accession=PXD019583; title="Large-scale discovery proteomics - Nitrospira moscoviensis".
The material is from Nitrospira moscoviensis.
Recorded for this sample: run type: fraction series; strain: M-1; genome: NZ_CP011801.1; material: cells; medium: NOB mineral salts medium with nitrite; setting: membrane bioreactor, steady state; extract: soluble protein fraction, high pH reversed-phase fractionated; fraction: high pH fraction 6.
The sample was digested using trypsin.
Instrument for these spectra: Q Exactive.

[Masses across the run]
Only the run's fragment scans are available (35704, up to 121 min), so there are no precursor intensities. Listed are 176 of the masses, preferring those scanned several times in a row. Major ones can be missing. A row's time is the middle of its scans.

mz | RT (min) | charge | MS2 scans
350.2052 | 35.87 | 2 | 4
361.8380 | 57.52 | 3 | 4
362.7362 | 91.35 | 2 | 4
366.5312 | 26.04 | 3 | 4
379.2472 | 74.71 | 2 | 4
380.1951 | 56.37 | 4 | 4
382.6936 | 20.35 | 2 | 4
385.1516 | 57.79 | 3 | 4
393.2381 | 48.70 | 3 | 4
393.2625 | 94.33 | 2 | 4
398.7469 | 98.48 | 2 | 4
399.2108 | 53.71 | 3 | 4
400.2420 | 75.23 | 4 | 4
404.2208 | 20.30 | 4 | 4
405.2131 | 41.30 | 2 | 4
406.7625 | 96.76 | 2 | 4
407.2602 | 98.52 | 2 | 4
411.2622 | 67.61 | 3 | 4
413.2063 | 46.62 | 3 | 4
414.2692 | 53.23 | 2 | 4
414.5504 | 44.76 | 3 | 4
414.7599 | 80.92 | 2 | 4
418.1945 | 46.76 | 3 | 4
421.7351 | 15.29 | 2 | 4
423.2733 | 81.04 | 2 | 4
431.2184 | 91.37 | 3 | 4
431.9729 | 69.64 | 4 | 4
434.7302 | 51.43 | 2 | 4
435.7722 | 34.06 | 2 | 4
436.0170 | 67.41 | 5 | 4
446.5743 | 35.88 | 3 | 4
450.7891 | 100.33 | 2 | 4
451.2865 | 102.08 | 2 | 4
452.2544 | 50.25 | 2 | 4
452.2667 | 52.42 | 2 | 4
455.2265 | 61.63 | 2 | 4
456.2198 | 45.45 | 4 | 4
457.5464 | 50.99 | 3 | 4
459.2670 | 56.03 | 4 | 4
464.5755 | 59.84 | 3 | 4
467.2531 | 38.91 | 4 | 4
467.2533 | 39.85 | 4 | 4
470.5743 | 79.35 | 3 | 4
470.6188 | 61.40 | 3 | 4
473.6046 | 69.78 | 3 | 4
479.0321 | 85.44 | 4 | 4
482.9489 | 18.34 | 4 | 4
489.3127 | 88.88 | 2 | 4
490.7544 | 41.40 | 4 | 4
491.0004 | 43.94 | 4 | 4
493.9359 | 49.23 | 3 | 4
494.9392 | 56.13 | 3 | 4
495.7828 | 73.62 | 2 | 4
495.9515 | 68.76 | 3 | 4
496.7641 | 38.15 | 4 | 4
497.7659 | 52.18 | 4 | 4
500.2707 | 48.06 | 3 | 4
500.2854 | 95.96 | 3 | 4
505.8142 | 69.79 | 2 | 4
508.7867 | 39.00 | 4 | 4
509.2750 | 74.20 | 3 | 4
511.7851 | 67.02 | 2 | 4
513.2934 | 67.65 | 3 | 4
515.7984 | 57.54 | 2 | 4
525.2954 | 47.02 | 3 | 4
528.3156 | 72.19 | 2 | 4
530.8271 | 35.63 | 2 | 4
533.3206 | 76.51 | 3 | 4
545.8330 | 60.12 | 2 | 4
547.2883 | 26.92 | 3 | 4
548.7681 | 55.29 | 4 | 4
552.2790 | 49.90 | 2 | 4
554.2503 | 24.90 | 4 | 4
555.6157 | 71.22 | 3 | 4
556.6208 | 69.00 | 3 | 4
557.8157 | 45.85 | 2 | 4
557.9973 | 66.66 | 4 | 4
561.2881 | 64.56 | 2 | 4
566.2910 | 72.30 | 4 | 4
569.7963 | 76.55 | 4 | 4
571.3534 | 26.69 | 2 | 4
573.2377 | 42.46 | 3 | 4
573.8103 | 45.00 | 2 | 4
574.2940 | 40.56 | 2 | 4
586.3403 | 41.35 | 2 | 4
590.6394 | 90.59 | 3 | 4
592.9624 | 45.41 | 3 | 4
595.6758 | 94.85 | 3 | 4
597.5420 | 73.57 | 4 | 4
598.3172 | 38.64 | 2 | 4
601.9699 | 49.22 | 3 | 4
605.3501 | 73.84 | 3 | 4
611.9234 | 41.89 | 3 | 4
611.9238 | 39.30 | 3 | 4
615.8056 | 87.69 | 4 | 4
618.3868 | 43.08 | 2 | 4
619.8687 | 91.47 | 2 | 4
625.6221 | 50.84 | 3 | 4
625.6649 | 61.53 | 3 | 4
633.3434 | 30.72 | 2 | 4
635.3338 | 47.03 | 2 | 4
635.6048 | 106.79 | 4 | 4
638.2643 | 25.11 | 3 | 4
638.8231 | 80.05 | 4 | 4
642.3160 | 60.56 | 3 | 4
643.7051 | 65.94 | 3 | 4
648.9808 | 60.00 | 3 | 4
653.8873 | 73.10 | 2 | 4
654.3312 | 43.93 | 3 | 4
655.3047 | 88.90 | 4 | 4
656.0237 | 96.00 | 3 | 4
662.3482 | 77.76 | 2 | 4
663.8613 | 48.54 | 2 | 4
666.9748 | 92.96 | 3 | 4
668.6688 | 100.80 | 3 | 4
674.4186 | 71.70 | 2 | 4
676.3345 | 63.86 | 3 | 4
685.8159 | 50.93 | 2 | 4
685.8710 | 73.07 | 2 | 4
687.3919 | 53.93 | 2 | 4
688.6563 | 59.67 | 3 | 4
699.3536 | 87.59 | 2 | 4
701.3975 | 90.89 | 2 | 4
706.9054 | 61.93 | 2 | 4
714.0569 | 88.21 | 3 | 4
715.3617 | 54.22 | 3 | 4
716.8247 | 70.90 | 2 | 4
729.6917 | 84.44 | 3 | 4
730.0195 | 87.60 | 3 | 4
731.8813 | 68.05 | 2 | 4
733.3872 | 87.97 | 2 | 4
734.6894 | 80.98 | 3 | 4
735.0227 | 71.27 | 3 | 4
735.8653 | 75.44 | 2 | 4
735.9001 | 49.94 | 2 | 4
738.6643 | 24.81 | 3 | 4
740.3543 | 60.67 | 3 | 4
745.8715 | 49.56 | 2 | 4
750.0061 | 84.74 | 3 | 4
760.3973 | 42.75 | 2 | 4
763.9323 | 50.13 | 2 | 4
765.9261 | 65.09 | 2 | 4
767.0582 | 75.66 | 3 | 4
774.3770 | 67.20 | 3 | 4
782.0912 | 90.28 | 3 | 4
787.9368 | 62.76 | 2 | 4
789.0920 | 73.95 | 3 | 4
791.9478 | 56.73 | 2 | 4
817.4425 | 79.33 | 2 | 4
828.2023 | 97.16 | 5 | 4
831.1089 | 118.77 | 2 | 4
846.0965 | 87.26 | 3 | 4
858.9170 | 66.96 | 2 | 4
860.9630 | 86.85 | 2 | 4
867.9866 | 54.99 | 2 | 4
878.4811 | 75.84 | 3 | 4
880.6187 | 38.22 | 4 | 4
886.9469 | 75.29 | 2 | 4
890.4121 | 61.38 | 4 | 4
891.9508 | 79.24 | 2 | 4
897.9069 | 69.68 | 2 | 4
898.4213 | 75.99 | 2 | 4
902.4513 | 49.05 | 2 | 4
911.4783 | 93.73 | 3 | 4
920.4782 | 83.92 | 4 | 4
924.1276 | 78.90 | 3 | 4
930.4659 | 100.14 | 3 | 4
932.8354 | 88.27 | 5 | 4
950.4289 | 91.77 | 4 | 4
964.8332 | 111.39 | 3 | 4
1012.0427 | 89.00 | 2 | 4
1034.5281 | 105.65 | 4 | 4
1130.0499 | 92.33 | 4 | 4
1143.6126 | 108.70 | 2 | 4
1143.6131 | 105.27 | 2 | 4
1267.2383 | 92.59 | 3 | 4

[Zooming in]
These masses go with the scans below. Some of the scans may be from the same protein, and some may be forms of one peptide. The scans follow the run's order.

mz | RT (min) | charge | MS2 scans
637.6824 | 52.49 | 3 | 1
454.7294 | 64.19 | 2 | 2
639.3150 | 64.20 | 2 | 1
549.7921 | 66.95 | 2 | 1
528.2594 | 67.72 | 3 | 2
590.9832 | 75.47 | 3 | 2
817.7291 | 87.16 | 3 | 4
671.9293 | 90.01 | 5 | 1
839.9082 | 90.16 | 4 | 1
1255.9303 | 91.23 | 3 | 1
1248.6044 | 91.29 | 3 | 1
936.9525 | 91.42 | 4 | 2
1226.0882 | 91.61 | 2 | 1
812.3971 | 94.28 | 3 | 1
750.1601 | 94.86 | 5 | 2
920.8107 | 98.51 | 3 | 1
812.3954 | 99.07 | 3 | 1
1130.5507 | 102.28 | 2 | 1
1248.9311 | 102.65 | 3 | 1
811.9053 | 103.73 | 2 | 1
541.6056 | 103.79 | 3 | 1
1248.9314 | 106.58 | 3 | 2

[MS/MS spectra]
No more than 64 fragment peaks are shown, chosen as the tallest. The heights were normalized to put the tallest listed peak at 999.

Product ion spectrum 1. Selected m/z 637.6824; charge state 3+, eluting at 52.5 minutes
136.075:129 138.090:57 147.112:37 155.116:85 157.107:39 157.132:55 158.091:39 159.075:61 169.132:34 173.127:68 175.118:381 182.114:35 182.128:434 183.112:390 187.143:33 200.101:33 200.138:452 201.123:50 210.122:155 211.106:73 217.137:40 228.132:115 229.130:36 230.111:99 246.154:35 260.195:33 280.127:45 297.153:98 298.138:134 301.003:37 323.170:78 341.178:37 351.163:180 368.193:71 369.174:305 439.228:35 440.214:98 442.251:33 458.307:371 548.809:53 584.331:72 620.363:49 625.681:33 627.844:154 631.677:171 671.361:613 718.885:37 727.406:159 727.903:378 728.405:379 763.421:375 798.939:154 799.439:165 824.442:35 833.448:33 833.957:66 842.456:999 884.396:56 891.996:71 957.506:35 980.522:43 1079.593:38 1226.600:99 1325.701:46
Explained peaks:
175.118  y1
246.154  y2
458.307  y4
727.406  y7
442.251  y8^2+
548.809  y10^2+
584.331  y11^2+
627.844  y12^2+
671.361  y13^2+
727.903  y14^2+
763.421  y15^2+
798.939  y16^2+
842.456  y17^2+
891.996  y18^2+
228.132  b2
833.448  b17^2+
157.107  y1-H2O
158.091  y1-NH3
229.130  y2-NH3
980.522  y9-NH3
1079.593  y10-NH3
210.122  b2-H2O
211.106  b2-NH3
297.153  b3-H2O
298.138  b3-NH3
368.193  b4-H2O
369.174  b4-NH3
439.228  b5-H2O
440.214  b5-NH3
824.442  b17-H2O^2+
200.138  a2
631.677  prec-H2O^3+
159.075  int SA
173.127  int IS-CO
183.112  int IS-H2O
201.123  int IS
230.111  int SAA
728.405  y14^2+ M+1
799.439  y16^2+ M+1
833.957  b17^2+ M+1
Match: QVSAAISSAVNRPGDLVAR
Certainty: very high

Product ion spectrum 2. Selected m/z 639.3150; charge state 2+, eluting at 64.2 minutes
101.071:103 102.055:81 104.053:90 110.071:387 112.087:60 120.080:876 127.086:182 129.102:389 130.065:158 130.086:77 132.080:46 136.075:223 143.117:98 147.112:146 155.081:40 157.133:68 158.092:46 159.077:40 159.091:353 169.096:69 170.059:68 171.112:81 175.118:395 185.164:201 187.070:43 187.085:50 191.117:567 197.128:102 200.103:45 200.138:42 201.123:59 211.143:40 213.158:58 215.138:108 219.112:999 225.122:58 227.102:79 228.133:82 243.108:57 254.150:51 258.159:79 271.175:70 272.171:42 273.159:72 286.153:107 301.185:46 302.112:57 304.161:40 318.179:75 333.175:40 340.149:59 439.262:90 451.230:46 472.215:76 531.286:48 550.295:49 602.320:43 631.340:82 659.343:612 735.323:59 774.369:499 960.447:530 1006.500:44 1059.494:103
Explained peaks:
175.118  y1
304.161  y2
531.286  y4
602.320  y5
659.343  y6
774.369  y7
960.447  y8
219.112  b2
318.179  b3
158.092  y1-NH3
286.153  y2-H2O
472.215  y8-NH3^2+
191.117  a2
143.117  int AV-CO
171.112  int AV
200.138  int NI-CO
228.133  int NI
243.108  int GAN
302.112  int WD
102.055  imm. E
112.087  imm. R-NH3
120.080  imm. F
159.091  imm. W
Match: FAVWDGANIER
Certainty: very high

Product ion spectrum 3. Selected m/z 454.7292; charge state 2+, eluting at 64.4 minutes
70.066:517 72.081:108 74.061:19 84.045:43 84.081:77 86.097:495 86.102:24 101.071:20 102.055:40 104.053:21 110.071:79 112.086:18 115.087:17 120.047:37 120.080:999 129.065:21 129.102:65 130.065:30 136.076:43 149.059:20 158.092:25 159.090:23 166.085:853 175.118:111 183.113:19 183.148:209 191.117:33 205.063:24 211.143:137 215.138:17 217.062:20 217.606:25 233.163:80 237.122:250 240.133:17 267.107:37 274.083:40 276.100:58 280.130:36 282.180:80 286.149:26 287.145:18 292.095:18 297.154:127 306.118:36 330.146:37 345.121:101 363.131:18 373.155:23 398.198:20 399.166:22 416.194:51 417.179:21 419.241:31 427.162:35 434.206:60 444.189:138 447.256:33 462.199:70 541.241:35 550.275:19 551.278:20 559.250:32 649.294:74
Explained peaks:
166.085  y1
237.122  y2
447.256  y4
129.065  b2
276.100  b3
363.131  b4
462.199  b5
559.250  b6
345.121  b4-H2O
398.198  b5-CH4SO
444.189  b5-H2O
541.241  b6-H2O
101.071  a2
434.206  a5
183.148  int PI-CO
205.063  int GM[Oxidation]
211.143  int PI
274.083  int GM[Oxidation]S-H2O
282.180  int PIA
292.095  int GM[Oxidation]S
70.066  imm. P
72.081  imm. V
86.097  imm. L/I
104.053  imm. M
120.080  imm. F
Match: AGM[Oxidation]SVPIAF
Certainty: very high

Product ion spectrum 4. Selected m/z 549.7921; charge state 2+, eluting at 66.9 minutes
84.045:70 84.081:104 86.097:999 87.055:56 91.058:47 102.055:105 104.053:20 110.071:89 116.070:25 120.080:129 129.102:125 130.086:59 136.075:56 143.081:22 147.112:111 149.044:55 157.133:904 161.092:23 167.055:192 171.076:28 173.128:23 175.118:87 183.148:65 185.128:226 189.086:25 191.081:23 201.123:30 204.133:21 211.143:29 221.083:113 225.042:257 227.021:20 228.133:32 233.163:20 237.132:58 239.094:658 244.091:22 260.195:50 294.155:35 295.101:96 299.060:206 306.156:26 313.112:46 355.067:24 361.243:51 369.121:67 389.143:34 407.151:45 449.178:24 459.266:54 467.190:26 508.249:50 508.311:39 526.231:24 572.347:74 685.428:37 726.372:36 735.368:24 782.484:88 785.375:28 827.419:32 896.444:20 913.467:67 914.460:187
Explained peaks:
147.112  y1
260.195  y2
361.243  y3
508.311  y4
726.372  y5
827.419  y6
914.460  y7
185.128  b2
129.102  y1-H2O
130.086  y1-NH3
896.444  y7-H2O
157.133  a2
161.092  int ST-CO
171.076  int ST-H2O
173.128  int LS-CO
189.086  int ST
201.123  int LS
389.143  int STW[Dioxidation]-H2O
407.151  int STW[Dioxidation]
449.178  int TW[Dioxidation]F-H2O
467.190  int TW[Dioxidation]F
84.081  imm. K-NH3
86.097  imm. L/I
120.080  imm. F
Match: ALSTW[Dioxidation]FTLK
Certainty: high

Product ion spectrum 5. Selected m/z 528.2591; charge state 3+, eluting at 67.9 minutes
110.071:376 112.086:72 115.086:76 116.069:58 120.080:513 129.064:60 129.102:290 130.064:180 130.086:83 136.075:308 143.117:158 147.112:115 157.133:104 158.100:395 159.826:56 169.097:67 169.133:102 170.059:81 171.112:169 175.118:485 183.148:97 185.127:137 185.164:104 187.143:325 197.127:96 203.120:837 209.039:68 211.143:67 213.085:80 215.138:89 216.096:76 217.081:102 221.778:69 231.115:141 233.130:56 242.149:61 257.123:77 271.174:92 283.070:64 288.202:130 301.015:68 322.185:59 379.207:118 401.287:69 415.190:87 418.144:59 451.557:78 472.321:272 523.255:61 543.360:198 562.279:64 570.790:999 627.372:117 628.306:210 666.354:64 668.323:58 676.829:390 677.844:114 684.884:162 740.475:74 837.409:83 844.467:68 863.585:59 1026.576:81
Explained peaks:
175.118  y1
322.185  y2
379.207  y3
837.409  y7
570.790  y9^2+
628.306  y10^2+
676.829  y11^2+
451.557  y11^3+
231.115  b2
562.279  y9-NH3^2+
668.323  y11-NH3^2+
203.120  a2
112.086  imm. R-NH3
120.080  imm. F
Match: MVPDFRDETIGFR
Certainty: very high

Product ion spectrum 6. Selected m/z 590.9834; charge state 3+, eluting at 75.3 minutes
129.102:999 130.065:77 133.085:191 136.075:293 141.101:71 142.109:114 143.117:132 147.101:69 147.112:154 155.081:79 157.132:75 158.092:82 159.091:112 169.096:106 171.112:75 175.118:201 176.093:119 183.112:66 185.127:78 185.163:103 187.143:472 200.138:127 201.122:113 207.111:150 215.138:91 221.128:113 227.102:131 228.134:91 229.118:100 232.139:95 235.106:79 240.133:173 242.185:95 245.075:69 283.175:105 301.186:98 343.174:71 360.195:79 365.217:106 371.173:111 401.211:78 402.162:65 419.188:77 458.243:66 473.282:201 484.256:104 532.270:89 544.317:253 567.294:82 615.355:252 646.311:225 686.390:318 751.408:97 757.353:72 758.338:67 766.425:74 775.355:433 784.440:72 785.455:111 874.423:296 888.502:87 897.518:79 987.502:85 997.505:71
Explained peaks:
419.188  y3
532.270  y4
646.311  y5
775.355  y6
874.423  y7
987.502  y8
200.138  b2
784.440  b8
897.518  b9
245.075  y2-H2O
402.162  y3-NH3
183.112  b2-NH3
766.425  b8-H2O
240.133  int PAA
371.173  int PAAM
484.256  int PAAML
Match: AKPAAMLTLVENLRED
Certainty: high
Likely interfering peptide: LGGMVTANDEVAAALQGR, 3+, precursor 591.63. Ions: b2 171.112, y1 175.118, b3 228.134, y2 232.139, y3 360.195, b5 458.243, y4 473.282, y5 544.317, y6 615.355, y7 686.390, y8 785.455

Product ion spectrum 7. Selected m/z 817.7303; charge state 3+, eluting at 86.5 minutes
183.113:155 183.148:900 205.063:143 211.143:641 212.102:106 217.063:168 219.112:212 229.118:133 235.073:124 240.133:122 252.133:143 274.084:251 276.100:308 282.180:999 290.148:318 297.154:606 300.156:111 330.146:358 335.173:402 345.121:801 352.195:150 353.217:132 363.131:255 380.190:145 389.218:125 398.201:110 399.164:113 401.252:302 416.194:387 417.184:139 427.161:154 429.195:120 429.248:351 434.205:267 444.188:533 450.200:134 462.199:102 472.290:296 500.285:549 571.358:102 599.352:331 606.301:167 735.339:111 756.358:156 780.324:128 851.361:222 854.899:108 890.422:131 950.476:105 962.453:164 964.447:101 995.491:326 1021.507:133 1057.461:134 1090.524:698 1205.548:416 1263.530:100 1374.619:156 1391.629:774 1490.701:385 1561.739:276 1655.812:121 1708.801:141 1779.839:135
Relative to scan 3, this peptide measures about 1542.73 Da heavier. The peaks in common include scan 3's b3, b4 and b5. Moved by the same mass: that scan's y1 to 1708.801 (y15 here), y2 to 1779.839 (y16 here).
Explained peaks:
335.173  y3
450.200  y4
606.301  y5
735.339  y6
1090.524  y10
1205.548  y11
1391.629  y12
1490.701  y13
1561.739  y14
1708.801  y15
854.899  y15^2+
1779.839  y16
890.422  y16^2+
995.491  y18^2+
276.100  b3
363.131  b4
462.199  b5
212.102  b3-CH4SO
345.121  b4-H2O
398.201  b5-CH4SO
444.188  b5-H2O
434.205  a5
282.180  int PIA
290.148  int AFA
389.218  int AFAV
429.248  int PIAF
500.285  int PIAFA
599.352  int PIAFAV
Match: AGM[Oxidation]SVPIAFAVWDGANIERN[Deamidated]GMK
Certainty: very high

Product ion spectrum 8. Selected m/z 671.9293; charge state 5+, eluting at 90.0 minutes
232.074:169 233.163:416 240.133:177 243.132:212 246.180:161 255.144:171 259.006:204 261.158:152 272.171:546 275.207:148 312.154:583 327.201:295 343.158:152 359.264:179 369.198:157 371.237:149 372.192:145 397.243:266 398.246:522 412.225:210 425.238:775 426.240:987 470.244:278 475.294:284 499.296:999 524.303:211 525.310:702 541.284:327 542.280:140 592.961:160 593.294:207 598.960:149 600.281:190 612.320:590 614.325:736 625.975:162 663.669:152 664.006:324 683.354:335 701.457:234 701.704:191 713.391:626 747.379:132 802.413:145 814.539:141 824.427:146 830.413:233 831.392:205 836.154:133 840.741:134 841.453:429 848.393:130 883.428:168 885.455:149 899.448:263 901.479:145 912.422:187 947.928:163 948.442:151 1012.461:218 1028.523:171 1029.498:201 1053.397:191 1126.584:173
Explained peaks:
369.198  y3
470.244  y4
541.284  y5
612.320  y6
683.354  y7
243.132  b2
372.192  b3-H2O
Match: EIFLDAFAIDRYEVTNHQYAQFAAATGHR picked at isotope +1
Certainty: high

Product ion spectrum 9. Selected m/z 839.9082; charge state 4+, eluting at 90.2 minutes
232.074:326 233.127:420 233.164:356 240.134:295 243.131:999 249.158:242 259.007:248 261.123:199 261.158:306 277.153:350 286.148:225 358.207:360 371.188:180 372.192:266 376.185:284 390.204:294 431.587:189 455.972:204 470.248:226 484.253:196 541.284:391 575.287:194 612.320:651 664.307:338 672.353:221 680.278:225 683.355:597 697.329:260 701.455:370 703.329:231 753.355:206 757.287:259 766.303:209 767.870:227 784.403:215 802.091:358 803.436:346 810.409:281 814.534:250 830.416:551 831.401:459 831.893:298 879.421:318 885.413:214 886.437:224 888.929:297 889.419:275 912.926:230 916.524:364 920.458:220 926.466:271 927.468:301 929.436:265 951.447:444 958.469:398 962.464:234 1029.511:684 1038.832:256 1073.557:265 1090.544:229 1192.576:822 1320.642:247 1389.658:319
Explained peaks:
470.248  y4
541.284  y5
612.320  y6
683.355  y7
830.416  y8
958.469  y9
1029.511  y10
1192.576  y11
1320.642  y12
886.437  y16^2+
889.419  y23^3+
951.447  y25^3+
243.131  b2
390.204  b3
962.464  b25^3+
372.192  b3-H2O
376.185  int FLD
Match: EIFLDAFAIDRYEVTNHQYAQFAAATGHR picked at isotope +2
Certainty: high
Competing matches: EIFLDAFAIDRYEVTN[Deamidated]HQYAQFAAATGHR picked at isotope +1 [very low]

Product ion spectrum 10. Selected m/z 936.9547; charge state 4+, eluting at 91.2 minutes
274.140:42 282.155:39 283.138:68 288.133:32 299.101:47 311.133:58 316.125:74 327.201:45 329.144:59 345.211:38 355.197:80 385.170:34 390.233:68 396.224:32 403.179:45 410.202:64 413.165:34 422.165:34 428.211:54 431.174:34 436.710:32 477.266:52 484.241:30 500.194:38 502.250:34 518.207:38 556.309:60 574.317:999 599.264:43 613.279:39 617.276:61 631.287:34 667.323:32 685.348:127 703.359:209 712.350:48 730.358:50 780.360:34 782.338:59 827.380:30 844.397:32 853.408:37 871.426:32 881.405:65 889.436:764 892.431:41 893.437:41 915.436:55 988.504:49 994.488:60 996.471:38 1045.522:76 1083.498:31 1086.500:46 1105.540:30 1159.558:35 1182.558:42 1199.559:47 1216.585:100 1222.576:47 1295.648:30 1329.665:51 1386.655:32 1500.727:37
Explained peaks:
390.233  y4
477.266  y5
574.317  y6
703.359  y7
889.436  y8
988.504  y9
1045.522  y10
1159.558  y11
1216.585  y12
1329.665  y13
1105.540  y21^2+
274.140  b3
502.250  b5
617.276  b6
730.358  b7
844.397  b8
915.436  b9
1086.500  b11
556.309  y6-H2O
685.348  y7-H2O
871.426  y8-H2O
436.710  y8-NH3^2+
1199.559  y12-NH3
355.197  b4-H2O
484.241  b5-H2O
599.264  b6-H2O
712.350  b7-H2O
827.380  b8-NH3
288.133  int WE-CO
316.125  int WE
329.144  int PSGS
403.179  int SSVE
428.211  int PSGSV
431.174  int SVED
Match: VSSVEDLNANGFSTLTTQAHQDVIGNGVWEPSGSVK picked at isotope +1
Certainty: high
Competing matches: VSSVEDLNAN[Deamidated]GFSTLTTQAHQDVIGNGVWEPSGSVK [very low]

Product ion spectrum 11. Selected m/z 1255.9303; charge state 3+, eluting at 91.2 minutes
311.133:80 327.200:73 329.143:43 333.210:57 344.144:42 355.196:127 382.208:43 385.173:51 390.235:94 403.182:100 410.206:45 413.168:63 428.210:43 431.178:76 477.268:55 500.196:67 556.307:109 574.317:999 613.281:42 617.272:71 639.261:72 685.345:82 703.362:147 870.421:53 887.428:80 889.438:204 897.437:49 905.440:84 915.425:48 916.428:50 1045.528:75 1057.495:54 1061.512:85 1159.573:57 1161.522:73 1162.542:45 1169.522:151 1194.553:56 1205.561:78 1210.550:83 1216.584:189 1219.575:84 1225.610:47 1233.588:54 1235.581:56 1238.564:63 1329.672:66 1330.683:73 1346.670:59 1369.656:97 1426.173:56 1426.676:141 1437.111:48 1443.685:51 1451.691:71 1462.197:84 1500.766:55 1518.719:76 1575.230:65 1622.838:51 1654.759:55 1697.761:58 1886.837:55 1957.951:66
Explained peaks:
333.210  y3
390.235  y4
477.268  y5
574.317  y6
703.362  y7
889.438  y8
1045.528  y10
1159.573  y11
1216.584  y12
1329.672  y13
1426.173  y27^2+
1518.719  y29^2+
617.272  b6
915.425  b9
1233.588  b12
1169.522  b22^2+
556.307  y6-H2O
685.345  y7-H2O
1057.495  y20-NH3^2+
355.196  b4-H2O
897.437  b9-H2O
1210.550  b23-NH3^2+
329.143  int PSGS
344.144  int VED
403.182  int SSVE
428.210  int PSGSV
431.178  int SVED
916.428  b9 M+1
1330.683  y13 M+1
1426.676  y27^2+ M+1
Match: VSSVEDLNANGFSTLTTQAHQDVIGNGVWEPSGSVK + a sodium ion in place of a proton (+21.982 Da) (site open)
Certainty: low

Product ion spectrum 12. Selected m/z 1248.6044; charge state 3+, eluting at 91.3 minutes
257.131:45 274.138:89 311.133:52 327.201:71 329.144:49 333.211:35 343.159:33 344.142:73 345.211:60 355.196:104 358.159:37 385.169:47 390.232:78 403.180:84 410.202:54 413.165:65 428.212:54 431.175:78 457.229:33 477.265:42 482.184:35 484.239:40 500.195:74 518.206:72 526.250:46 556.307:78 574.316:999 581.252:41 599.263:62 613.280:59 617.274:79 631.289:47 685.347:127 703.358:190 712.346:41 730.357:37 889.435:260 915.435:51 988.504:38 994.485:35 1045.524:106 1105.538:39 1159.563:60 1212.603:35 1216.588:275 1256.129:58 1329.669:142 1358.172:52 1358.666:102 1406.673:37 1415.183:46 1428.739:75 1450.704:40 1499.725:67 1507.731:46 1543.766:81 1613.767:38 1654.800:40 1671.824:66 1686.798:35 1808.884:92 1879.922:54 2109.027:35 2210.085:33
Explained peaks:
333.211  y3
390.232  y4
477.265  y5
574.316  y6
703.358  y7
889.435  y8
988.504  y9
1045.524  y10
1159.563  y11
1216.588  y12
1329.669  y13
1428.739  y14
1543.766  y15
1671.824  y16
1808.884  y17
1879.922  y18
2109.027  y20
2210.085  y21
1105.538  y21^2+
1212.603  y23^2+
1256.129  y24^2+
1358.172  y26^2+
1415.183  y27^2+
1450.704  y28^2+
1507.731  y29^2+
274.138  b3
617.274  b6
730.357  b7
915.435  b9
556.307  y6-H2O
685.347  y7-H2O
1654.800  y16-NH3
1406.673  y27-NH3^2+
355.196  b4-H2O
484.239  b5-H2O
599.263  b6-H2O
712.346  b7-H2O
329.144  int PSGS
343.159  int DLN
344.142  int VED
358.159  int EDL
403.180  int SSVE
428.212  int PSGSV
431.175  int SVED
457.229  int VEDL
1358.666  y26^2+ M+1
Match: VSSVEDLNANGFSTLTTQAHQDVIGNGVWEPSGSVK
Certainty: very high

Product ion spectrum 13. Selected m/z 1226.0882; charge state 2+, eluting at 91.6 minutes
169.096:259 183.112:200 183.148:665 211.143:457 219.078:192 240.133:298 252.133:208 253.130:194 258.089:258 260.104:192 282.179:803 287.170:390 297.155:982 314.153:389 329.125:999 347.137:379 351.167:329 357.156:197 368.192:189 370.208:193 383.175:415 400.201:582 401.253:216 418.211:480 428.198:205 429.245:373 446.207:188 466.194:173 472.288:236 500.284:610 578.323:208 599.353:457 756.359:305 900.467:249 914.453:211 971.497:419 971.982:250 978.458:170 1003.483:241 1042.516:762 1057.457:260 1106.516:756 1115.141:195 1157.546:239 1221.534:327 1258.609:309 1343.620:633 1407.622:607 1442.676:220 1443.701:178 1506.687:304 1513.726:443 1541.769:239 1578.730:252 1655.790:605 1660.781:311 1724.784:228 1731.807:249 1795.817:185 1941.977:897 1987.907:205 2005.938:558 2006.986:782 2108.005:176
Explained peaks:
351.167  y3
466.194  y4
978.458  y8
1106.516  y10
1221.534  y11
1407.622  y12
1506.687  y13
1724.784  y15
1795.817  y16
1003.483  y18^2+
260.104  b3
347.137  b4
446.207  b5
287.170  y3-CH4SO
1042.516  y10-CH4SO
1157.546  y11-CH4SO
1343.620  y12-CH4SO
1513.726  y14-CH4SO
329.125  b4-H2O
418.211  a5
282.179  int PIA
429.245  int PIAF
500.284  int PIAFA
599.353  int PIAFAV
Match: AGMSVPIAFAVWDGANIERN[Deamidated]GM[Oxidation]K
Certainty: very high

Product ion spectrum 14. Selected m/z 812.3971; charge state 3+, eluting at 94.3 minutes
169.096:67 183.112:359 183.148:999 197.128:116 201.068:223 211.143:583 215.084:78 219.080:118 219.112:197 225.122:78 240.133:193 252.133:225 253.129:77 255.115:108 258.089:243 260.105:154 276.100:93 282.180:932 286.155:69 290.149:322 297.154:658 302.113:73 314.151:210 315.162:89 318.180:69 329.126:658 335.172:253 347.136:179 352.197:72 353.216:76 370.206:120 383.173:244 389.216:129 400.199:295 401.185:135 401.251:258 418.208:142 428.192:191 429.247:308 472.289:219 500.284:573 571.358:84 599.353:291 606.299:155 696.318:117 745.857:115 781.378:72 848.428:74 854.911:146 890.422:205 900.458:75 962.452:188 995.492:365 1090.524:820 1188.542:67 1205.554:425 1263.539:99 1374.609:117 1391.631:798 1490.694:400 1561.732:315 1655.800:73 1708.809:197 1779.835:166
Relative to scan 13, this peptide measures about 15.99 Da lighter. Recurring here: that scan's b3 and b4. Shifted by that mass: scan 13's y3 to 335.172, y10 to 1090.524, y11 to 1205.554, y12 to 1391.631, y13 to 1490.694.
Explained peaks:
335.172  y3
606.299  y5
848.428  y7
1090.524  y10
1205.554  y11
1391.631  y12
696.318  y12^2+
1490.694  y13
745.857  y13^2+
1561.732  y14
781.378  y14^2+
1708.809  y15
854.911  y15^2+
1779.835  y16
890.422  y16^2+
995.492  y18^2+
260.105  b3
347.136  b4
1188.542  y11-NH3
1374.609  y12-NH3
329.126  b4-H2O
428.192  b5-H2O
258.089  int GMS-H2O
276.100  int GMS
282.180  int PIA
290.149  int AFA
318.180  int FAV
389.216  int AFAV
429.247  int PIAF
500.284  int PIAFA
599.353  int PIAFAV
Match: AGMSVPIAFAVWDGANIERN[Deamidated]GMK
Certainty: very high

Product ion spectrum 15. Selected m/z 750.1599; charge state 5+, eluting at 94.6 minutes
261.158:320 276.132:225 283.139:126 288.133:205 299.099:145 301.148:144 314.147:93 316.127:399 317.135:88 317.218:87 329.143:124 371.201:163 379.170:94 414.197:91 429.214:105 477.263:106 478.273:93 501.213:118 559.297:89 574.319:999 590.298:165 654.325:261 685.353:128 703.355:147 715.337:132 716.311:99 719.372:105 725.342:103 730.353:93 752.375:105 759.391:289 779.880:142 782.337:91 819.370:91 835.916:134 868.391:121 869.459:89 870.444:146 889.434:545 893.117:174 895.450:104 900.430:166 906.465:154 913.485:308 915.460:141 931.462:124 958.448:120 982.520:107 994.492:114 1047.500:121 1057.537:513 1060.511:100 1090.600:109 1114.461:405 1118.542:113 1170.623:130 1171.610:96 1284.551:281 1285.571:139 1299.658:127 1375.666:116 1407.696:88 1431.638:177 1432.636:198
Explained peaks:
477.263  y5
574.319  y6
703.355  y7
889.434  y8
730.353  b7
685.353  y7-H2O
931.462  y18-H2O^2+
283.139  int TQA-H2O
301.148  int TQA
329.143  int PSGS
414.197  int DLNA
Match: VSSVEDLNAN[Deamidated]GFSTLTTQAHQDVIGNGVWEPSGSVK picked at isotope +2
Certainty: very low
Competing matches: VSSVEDLNANGFSTLTTQAHQDVIGN[Deamidated]GVWEPSGSVK picked at isotope +2 [very low]; VSSVEDLN[Deamidated]ANGFSTLTTQAHQDVIGNGVWEPSGSVK picked at isotope +2 [very low]

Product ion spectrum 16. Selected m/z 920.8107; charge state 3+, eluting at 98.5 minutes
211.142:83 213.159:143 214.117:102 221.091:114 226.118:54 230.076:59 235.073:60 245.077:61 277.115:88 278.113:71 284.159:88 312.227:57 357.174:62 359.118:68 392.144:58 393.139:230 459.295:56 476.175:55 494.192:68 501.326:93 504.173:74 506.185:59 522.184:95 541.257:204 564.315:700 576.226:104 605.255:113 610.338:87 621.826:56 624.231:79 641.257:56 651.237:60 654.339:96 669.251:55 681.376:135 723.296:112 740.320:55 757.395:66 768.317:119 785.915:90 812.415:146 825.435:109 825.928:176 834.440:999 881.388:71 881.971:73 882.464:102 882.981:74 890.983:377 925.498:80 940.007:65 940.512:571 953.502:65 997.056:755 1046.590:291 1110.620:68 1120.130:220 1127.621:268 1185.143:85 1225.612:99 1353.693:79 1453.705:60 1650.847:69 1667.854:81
Explained peaks:
501.326  y4
1127.621  y11
564.315  y11^2+
621.826  y12^2+
757.395  y15^2+
785.915  y16^2+
1667.854  y17
834.440  y17^2+
890.983  y18^2+
940.512  y19^2+
997.056  y20^2+
1046.590  y21^2+
1120.130  y22^2+
221.091  b2
278.113  b3
393.139  b4
522.184  b5
669.251  b6
768.317  b7
881.388  b8
1225.612  y12-NH3
1650.847  y17-NH3
825.435  y17-H2O^2+
825.928  y17-NH3^2+
881.971  y18-H2O^2+
882.464  y18-NH3^2+
504.173  b5-H2O
651.237  b6-H2O
641.257  a6
740.320  a7
211.142  int LP
213.159  int VI
230.076  int GGD
245.077  int DE
277.115  int EF
312.227  int VIV
357.174  int IDGA
359.118  int GGDE
392.144  int DEF
459.295  int FVIV
541.257  int PGTGID
Match: YGGDEFVIVLPGTGIDGAAQVAEGLRR
Certainty: very high

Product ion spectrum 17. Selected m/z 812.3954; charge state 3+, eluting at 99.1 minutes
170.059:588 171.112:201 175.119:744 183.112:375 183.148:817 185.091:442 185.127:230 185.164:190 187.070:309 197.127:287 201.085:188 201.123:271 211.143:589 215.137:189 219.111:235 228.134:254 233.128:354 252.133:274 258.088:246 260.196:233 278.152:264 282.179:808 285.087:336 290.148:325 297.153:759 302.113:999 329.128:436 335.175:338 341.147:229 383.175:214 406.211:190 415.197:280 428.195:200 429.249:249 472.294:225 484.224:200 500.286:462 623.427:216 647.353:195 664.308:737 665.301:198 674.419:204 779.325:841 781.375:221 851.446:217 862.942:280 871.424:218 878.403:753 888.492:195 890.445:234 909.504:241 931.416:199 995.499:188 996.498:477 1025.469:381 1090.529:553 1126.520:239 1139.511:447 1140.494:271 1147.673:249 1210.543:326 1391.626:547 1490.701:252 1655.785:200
Same precursor as scan 14, but 5 min later. The peaks in common include scan 14's y3, y10, y12, y13, y14^2+ and y18^2+.
Explained peaks:
278.152  y2
335.175  y3
1090.529  y10
1391.626  y12
1490.701  y13
781.375  y14^2+
995.499  y18^2+
329.128  b4-H2O
428.195  b5-H2O
Match: AGMSVPIAFAVWDGANIERN[Deamidated]GMK
Certainty: moderate
Competing matches: AGMSVPIAFAVWDGAN[Deamidated]IERNGMK [very low]

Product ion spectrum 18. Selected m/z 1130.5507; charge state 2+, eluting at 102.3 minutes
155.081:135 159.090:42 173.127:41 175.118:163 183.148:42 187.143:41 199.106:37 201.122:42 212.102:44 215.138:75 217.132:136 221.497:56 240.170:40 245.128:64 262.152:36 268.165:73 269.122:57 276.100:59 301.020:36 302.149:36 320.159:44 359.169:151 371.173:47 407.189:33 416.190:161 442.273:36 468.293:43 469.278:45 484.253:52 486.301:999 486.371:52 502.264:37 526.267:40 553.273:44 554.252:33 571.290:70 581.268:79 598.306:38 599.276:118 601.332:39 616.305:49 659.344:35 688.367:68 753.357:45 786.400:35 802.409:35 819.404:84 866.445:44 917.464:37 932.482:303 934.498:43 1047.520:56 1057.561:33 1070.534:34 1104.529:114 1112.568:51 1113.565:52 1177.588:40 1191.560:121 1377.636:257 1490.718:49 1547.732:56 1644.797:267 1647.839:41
Explained peaks:
175.118  y1
486.301  y4
601.332  y5
688.367  y6
819.404  y7
932.482  y8
1047.520  y9
1104.529  y10
1191.560  y11
1377.636  y12
1490.718  y13
1547.732  y14
1644.797  y15
201.122  b2
502.264  b5
616.305  b6
468.293  y4-H2O
469.278  y4-NH3
484.253  b5-H2O
599.276  b6-NH3
753.357  b8-NH3
866.445  b9-NH3
173.127  a2
155.081  int GP
187.143  int TL-CO
199.106  int PT
212.102  int NP
215.138  int TL
217.132  int PF-CO
245.128  int PF
268.165  int LGP
269.122  int NPG
302.149  int GPF
359.169  int PFN
416.190  int GPFN
159.090  imm. W
Match: SLGPFNPGIWSGN[Deamidated]IMSDPTLR
Certainty: very high

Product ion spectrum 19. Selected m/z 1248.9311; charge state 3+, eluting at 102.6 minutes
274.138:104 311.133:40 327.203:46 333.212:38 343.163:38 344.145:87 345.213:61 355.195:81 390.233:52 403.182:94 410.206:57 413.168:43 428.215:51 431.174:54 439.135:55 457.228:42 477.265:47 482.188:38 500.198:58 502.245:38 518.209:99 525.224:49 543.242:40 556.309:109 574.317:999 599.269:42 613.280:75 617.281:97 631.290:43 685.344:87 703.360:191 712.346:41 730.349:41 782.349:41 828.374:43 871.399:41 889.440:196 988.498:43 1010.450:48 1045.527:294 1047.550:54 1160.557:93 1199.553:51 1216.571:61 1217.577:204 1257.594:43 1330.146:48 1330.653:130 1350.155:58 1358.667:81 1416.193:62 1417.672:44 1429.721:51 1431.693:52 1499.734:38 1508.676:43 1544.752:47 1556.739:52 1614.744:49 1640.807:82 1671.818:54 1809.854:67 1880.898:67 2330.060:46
Compared with scan 12, the neutral mass is about 0.98 Da heavier. Shared peaks include scan 12's y3, y4, y5, y6, y7, y8, y9 and y10. Shifted by that mass: that scan's y11 to 1160.557, y12 to 1217.577, y13 to 1330.653, y14 to 1429.721, y15 to 1544.752.
Explained peaks:
333.212  y3
390.233  y4
477.265  y5
574.317  y6
703.360  y7
889.440  y8
988.498  y9
1045.527  y10
1160.557  y11
1217.577  y12
1330.653  y13
1429.721  y14
1544.752  y15
1809.854  y17
1880.898  y18
1330.146  y25^2+
1358.667  y26^2+
274.138  b3
502.245  b5
617.281  b6
730.349  b7
556.309  y6-H2O
685.344  y7-H2O
1199.553  y12-H2O
1350.155  y26-NH3^2+
355.195  b4-H2O
599.269  b6-H2O
712.346  b7-H2O
344.145  int VED
403.182  int SSVE
428.215  int PSGSV
431.174  int SVED
457.228  int VEDL
Match: VSSVEDLNANGFSTLTTQAHQDVIGN[Deamidated]GVWEPSGSVK
Certainty: very high

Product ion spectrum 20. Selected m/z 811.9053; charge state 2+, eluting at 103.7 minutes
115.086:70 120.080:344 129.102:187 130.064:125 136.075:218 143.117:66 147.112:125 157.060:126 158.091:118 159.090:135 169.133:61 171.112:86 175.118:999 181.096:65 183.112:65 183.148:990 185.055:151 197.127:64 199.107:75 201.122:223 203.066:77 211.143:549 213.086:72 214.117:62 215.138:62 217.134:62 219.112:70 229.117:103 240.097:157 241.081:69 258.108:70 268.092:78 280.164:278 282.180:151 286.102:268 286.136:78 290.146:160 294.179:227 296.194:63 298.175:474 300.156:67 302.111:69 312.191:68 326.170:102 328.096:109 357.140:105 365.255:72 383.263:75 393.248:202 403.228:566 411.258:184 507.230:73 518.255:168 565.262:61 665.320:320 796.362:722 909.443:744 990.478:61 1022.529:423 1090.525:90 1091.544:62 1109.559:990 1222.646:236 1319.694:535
Explained peaks:
175.118  y1
290.146  y2
403.228  y3
518.255  y4
665.320  y5
796.362  y6
909.443  y7
1022.529  y8
1109.559  y9
1222.646  y10
1319.694  y11
203.066  b2
158.091  y1-NH3
1091.544  y9-H2O
185.055  b2-H2O
286.102  b3-H2O
171.112  int TP-CO
181.096  int TP-H2O
183.112  int LS-H2O
183.148  int PL-CO
199.107  int TP
201.122  int LS
211.143  int PL
229.117  int DI
280.164  int PLS-H2O
286.136  int STP
294.179  int TPL-H2O
298.175  int PLS
312.191  int TPL
411.258  int PLSL
120.080  imm. F
Match: DSTPLSLIMFDIDR
Certainty: very high

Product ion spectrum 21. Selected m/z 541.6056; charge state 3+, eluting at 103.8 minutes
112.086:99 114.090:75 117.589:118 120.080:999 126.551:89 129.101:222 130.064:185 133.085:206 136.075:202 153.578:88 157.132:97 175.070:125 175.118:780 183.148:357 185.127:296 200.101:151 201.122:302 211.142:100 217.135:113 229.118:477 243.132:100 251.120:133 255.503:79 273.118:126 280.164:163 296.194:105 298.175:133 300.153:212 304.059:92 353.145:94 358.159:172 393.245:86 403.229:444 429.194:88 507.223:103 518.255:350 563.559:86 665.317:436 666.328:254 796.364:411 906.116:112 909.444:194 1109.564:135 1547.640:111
Same neutral mass as scan 20, at another charge and at about the same time. The peaks in common include that scan's y1, y3, y4, y5, y6, y7 and y9.
Explained peaks:
175.118  y1
403.229  y3
518.255  y4
665.317  y5
796.364  y6
909.444  y7
1109.564  y9
273.118  y2-NH3
251.120  y4-NH3^2+
175.070  a2
183.148  int PL-CO
201.122  int LS
211.142  int PL
229.118  int DI
280.164  int PLS-H2O
298.175  int PLS
507.223  int IMFD
112.086  imm. R-NH3
120.080  imm. F
Match: DSTPLSLIMFDIDR
Certainty: very high

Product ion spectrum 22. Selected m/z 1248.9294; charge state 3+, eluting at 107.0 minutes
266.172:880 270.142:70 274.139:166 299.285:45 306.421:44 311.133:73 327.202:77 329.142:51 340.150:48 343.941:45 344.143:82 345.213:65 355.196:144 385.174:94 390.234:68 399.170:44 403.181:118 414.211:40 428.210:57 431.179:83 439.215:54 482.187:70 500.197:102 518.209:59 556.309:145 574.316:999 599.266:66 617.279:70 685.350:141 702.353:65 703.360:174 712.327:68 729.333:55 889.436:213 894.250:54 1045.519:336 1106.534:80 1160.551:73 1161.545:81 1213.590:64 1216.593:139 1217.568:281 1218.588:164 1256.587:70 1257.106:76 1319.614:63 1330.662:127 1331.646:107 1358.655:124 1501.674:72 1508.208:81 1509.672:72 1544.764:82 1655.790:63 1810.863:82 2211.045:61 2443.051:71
The same precursor as scan 19, but 4 min later. Shared peaks include that scan's y7, y8, y10, y11, y12, y13, y15 and y26^2+.
Explained peaks:
390.234  y4
574.316  y6
703.360  y7
889.436  y8
1045.519  y10
1160.551  y11
1217.568  y12
1330.662  y13
1544.764  y15
2211.045  y21
1256.587  y24^2+
1358.655  y26^2+
1508.208  y29^2+
274.139  b3
617.279  b6
556.309  y6-H2O
685.350  y7-H2O
1655.790  y16-NH3
355.196  b4-H2O
599.266  b6-H2O
329.142  int GN[Deamidated]GV
344.143  int VED
403.181  int SSVE
428.210  int PSGSV
1161.545  y11 M+1
Match: VSSVEDLNANGFSTLTTQAHQDVIGN[Deamidated]GVWEPSGSVK
Certainty: high

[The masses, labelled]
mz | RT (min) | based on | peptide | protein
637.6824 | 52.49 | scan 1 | QVSAAISSAVNRPGDLVAR | diguanylate cyclase (A0A0K2G9L9)
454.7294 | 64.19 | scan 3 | AGM[Oxidation]SVPIAF | Putative Nitrite oxidoreductase, membrane subunit (A0A0K2GGE5)
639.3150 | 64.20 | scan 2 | FAVWDGANIER | Putative Nitrite oxidoreductase, membrane subunit (A0A0K2GGE5)
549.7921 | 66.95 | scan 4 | ALSTW[Dioxidation]FTLK | Putative Nitrite oxidoreductase, membrane subunit (A0A0K2GGE5)
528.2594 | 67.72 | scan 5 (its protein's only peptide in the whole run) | MVPDFRDETIGFR | Sulfatase-modifying factor enzyme-like domain-containing protein (A0A0K2GGF1) (rests on one peptide)
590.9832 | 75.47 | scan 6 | AKPAAMLTLVENLRED | diguanylate cyclase (A0A0K2G9L9)
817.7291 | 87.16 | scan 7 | AGM[Oxidation]SVPIAFAVWDGANIERN[Deamidated]GMK | Putative Nitrite oxidoreductase, membrane subunit (A0A0K2GGE5)
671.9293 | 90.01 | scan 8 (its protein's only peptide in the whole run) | EIFLDAFAIDRYEVTNHQYAQFAAATGHR picked at isotope +1 | Sulfatase-modifying factor enzyme-like domain-containing protein (A0A0K2GGF1) (rests on one peptide)
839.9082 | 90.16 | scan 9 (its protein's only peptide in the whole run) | EIFLDAFAIDRYEVTNHQYAQFAAATGHR picked at isotope +2 | Sulfatase-modifying factor enzyme-like domain-containing protein (A0A0K2GGF1) (rests on one peptide)
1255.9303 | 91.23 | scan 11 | VSSVEDLNANGFSTLTTQAHQDVIGNGVWEPSGSVK and a sodium ion in place of a proton (+21.982 Da), position not fixed by the fragments (only a guess) | Putative Nitrite oxidoreductase, membrane subunit (A0A0K2GGE5), if the peptide is right
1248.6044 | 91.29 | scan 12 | VSSVEDLNANGFSTLTTQAHQDVIGNGVWEPSGSVK | Putative Nitrite oxidoreductase, membrane subunit (A0A0K2GGE5)
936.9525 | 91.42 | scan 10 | VSSVEDLNANGFSTLTTQAHQDVIGNGVWEPSGSVK picked at isotope +1 | Putative Nitrite oxidoreductase, membrane subunit (A0A0K2GGE5)
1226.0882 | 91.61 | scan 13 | AGMSVPIAFAVWDGANIERN[Deamidated]GM[Oxidation]K | Putative Nitrite oxidoreductase, membrane subunit (A0A0K2GGE5)
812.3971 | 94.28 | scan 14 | AGMSVPIAFAVWDGANIERN[Deamidated]GMK | Putative Nitrite oxidoreductase, membrane subunit (A0A0K2GGE5)
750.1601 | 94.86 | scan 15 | VSSVEDLNAN[Deamidated]GFSTLTTQAHQDVIGNGVWEPSGSVK picked at isotope +2 (only a guess) | Putative Nitrite oxidoreductase, membrane subunit (A0A0K2GGE5), if the peptide is right
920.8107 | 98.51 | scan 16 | YGGDEFVIVLPGTGIDGAAQVAEGLRR | diguanylate cyclase (A0A0K2G9L9)
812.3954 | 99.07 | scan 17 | AGMSVPIAFAVWDGANIERN[Deamidated]GMK (site uncertain) | Putative Nitrite oxidoreductase, membrane subunit (A0A0K2GGE5)
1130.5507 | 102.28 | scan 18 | SLGPFNPGIWSGN[Deamidated]IMSDPTLR | Putative Nitrite oxidoreductase, membrane subunit (A0A0K2GGE5)
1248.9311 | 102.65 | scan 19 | VSSVEDLNANGFSTLTTQAHQDVIGN[Deamidated]GVWEPSGSVK | Putative Nitrite oxidoreductase, membrane subunit (A0A0K2GGE5)
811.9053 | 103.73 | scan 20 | DSTPLSLIMFDIDR | diguanylate cyclase (A0A0K2G9L9)
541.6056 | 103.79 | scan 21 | DSTPLSLIMFDIDR | diguanylate cyclase (A0A0K2G9L9)
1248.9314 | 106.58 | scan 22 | VSSVEDLNANGFSTLTTQAHQDVIGN[Deamidated]GVWEPSGSVK | Putative Nitrite oxidoreductase, membrane subunit (A0A0K2GGE5)

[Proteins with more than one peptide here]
- Scans 1, 6, 16, 20 and 21: 4 peptides of diguanylate cyclase (NITMOv2_1123, A0A0K2G9L9). These scans cover residues 188-201, 220-265 and 319-334 of its 334 residues.
- Scans 2, 3, 4, 7, 10, 12, 13, 14, 17, 18, 19 and 22: 6 peptides of Putative Nitrite oxidoreductase, membrane subunit (NITMOv2_3624, A0A0K2GGE5). These scans cover residues 199-255 and 284-315 of its 316 residues. Scans 11 and 15 may belong here too.
- Scans 5, 8 and 9: 2 peptides of Sulfatase-modifying factor enzyme-like domain-containing protein (NITMOv2_3646, A0A0K2GGF1). These scans cover residues 84-112 and 268-280 of its 313 residues.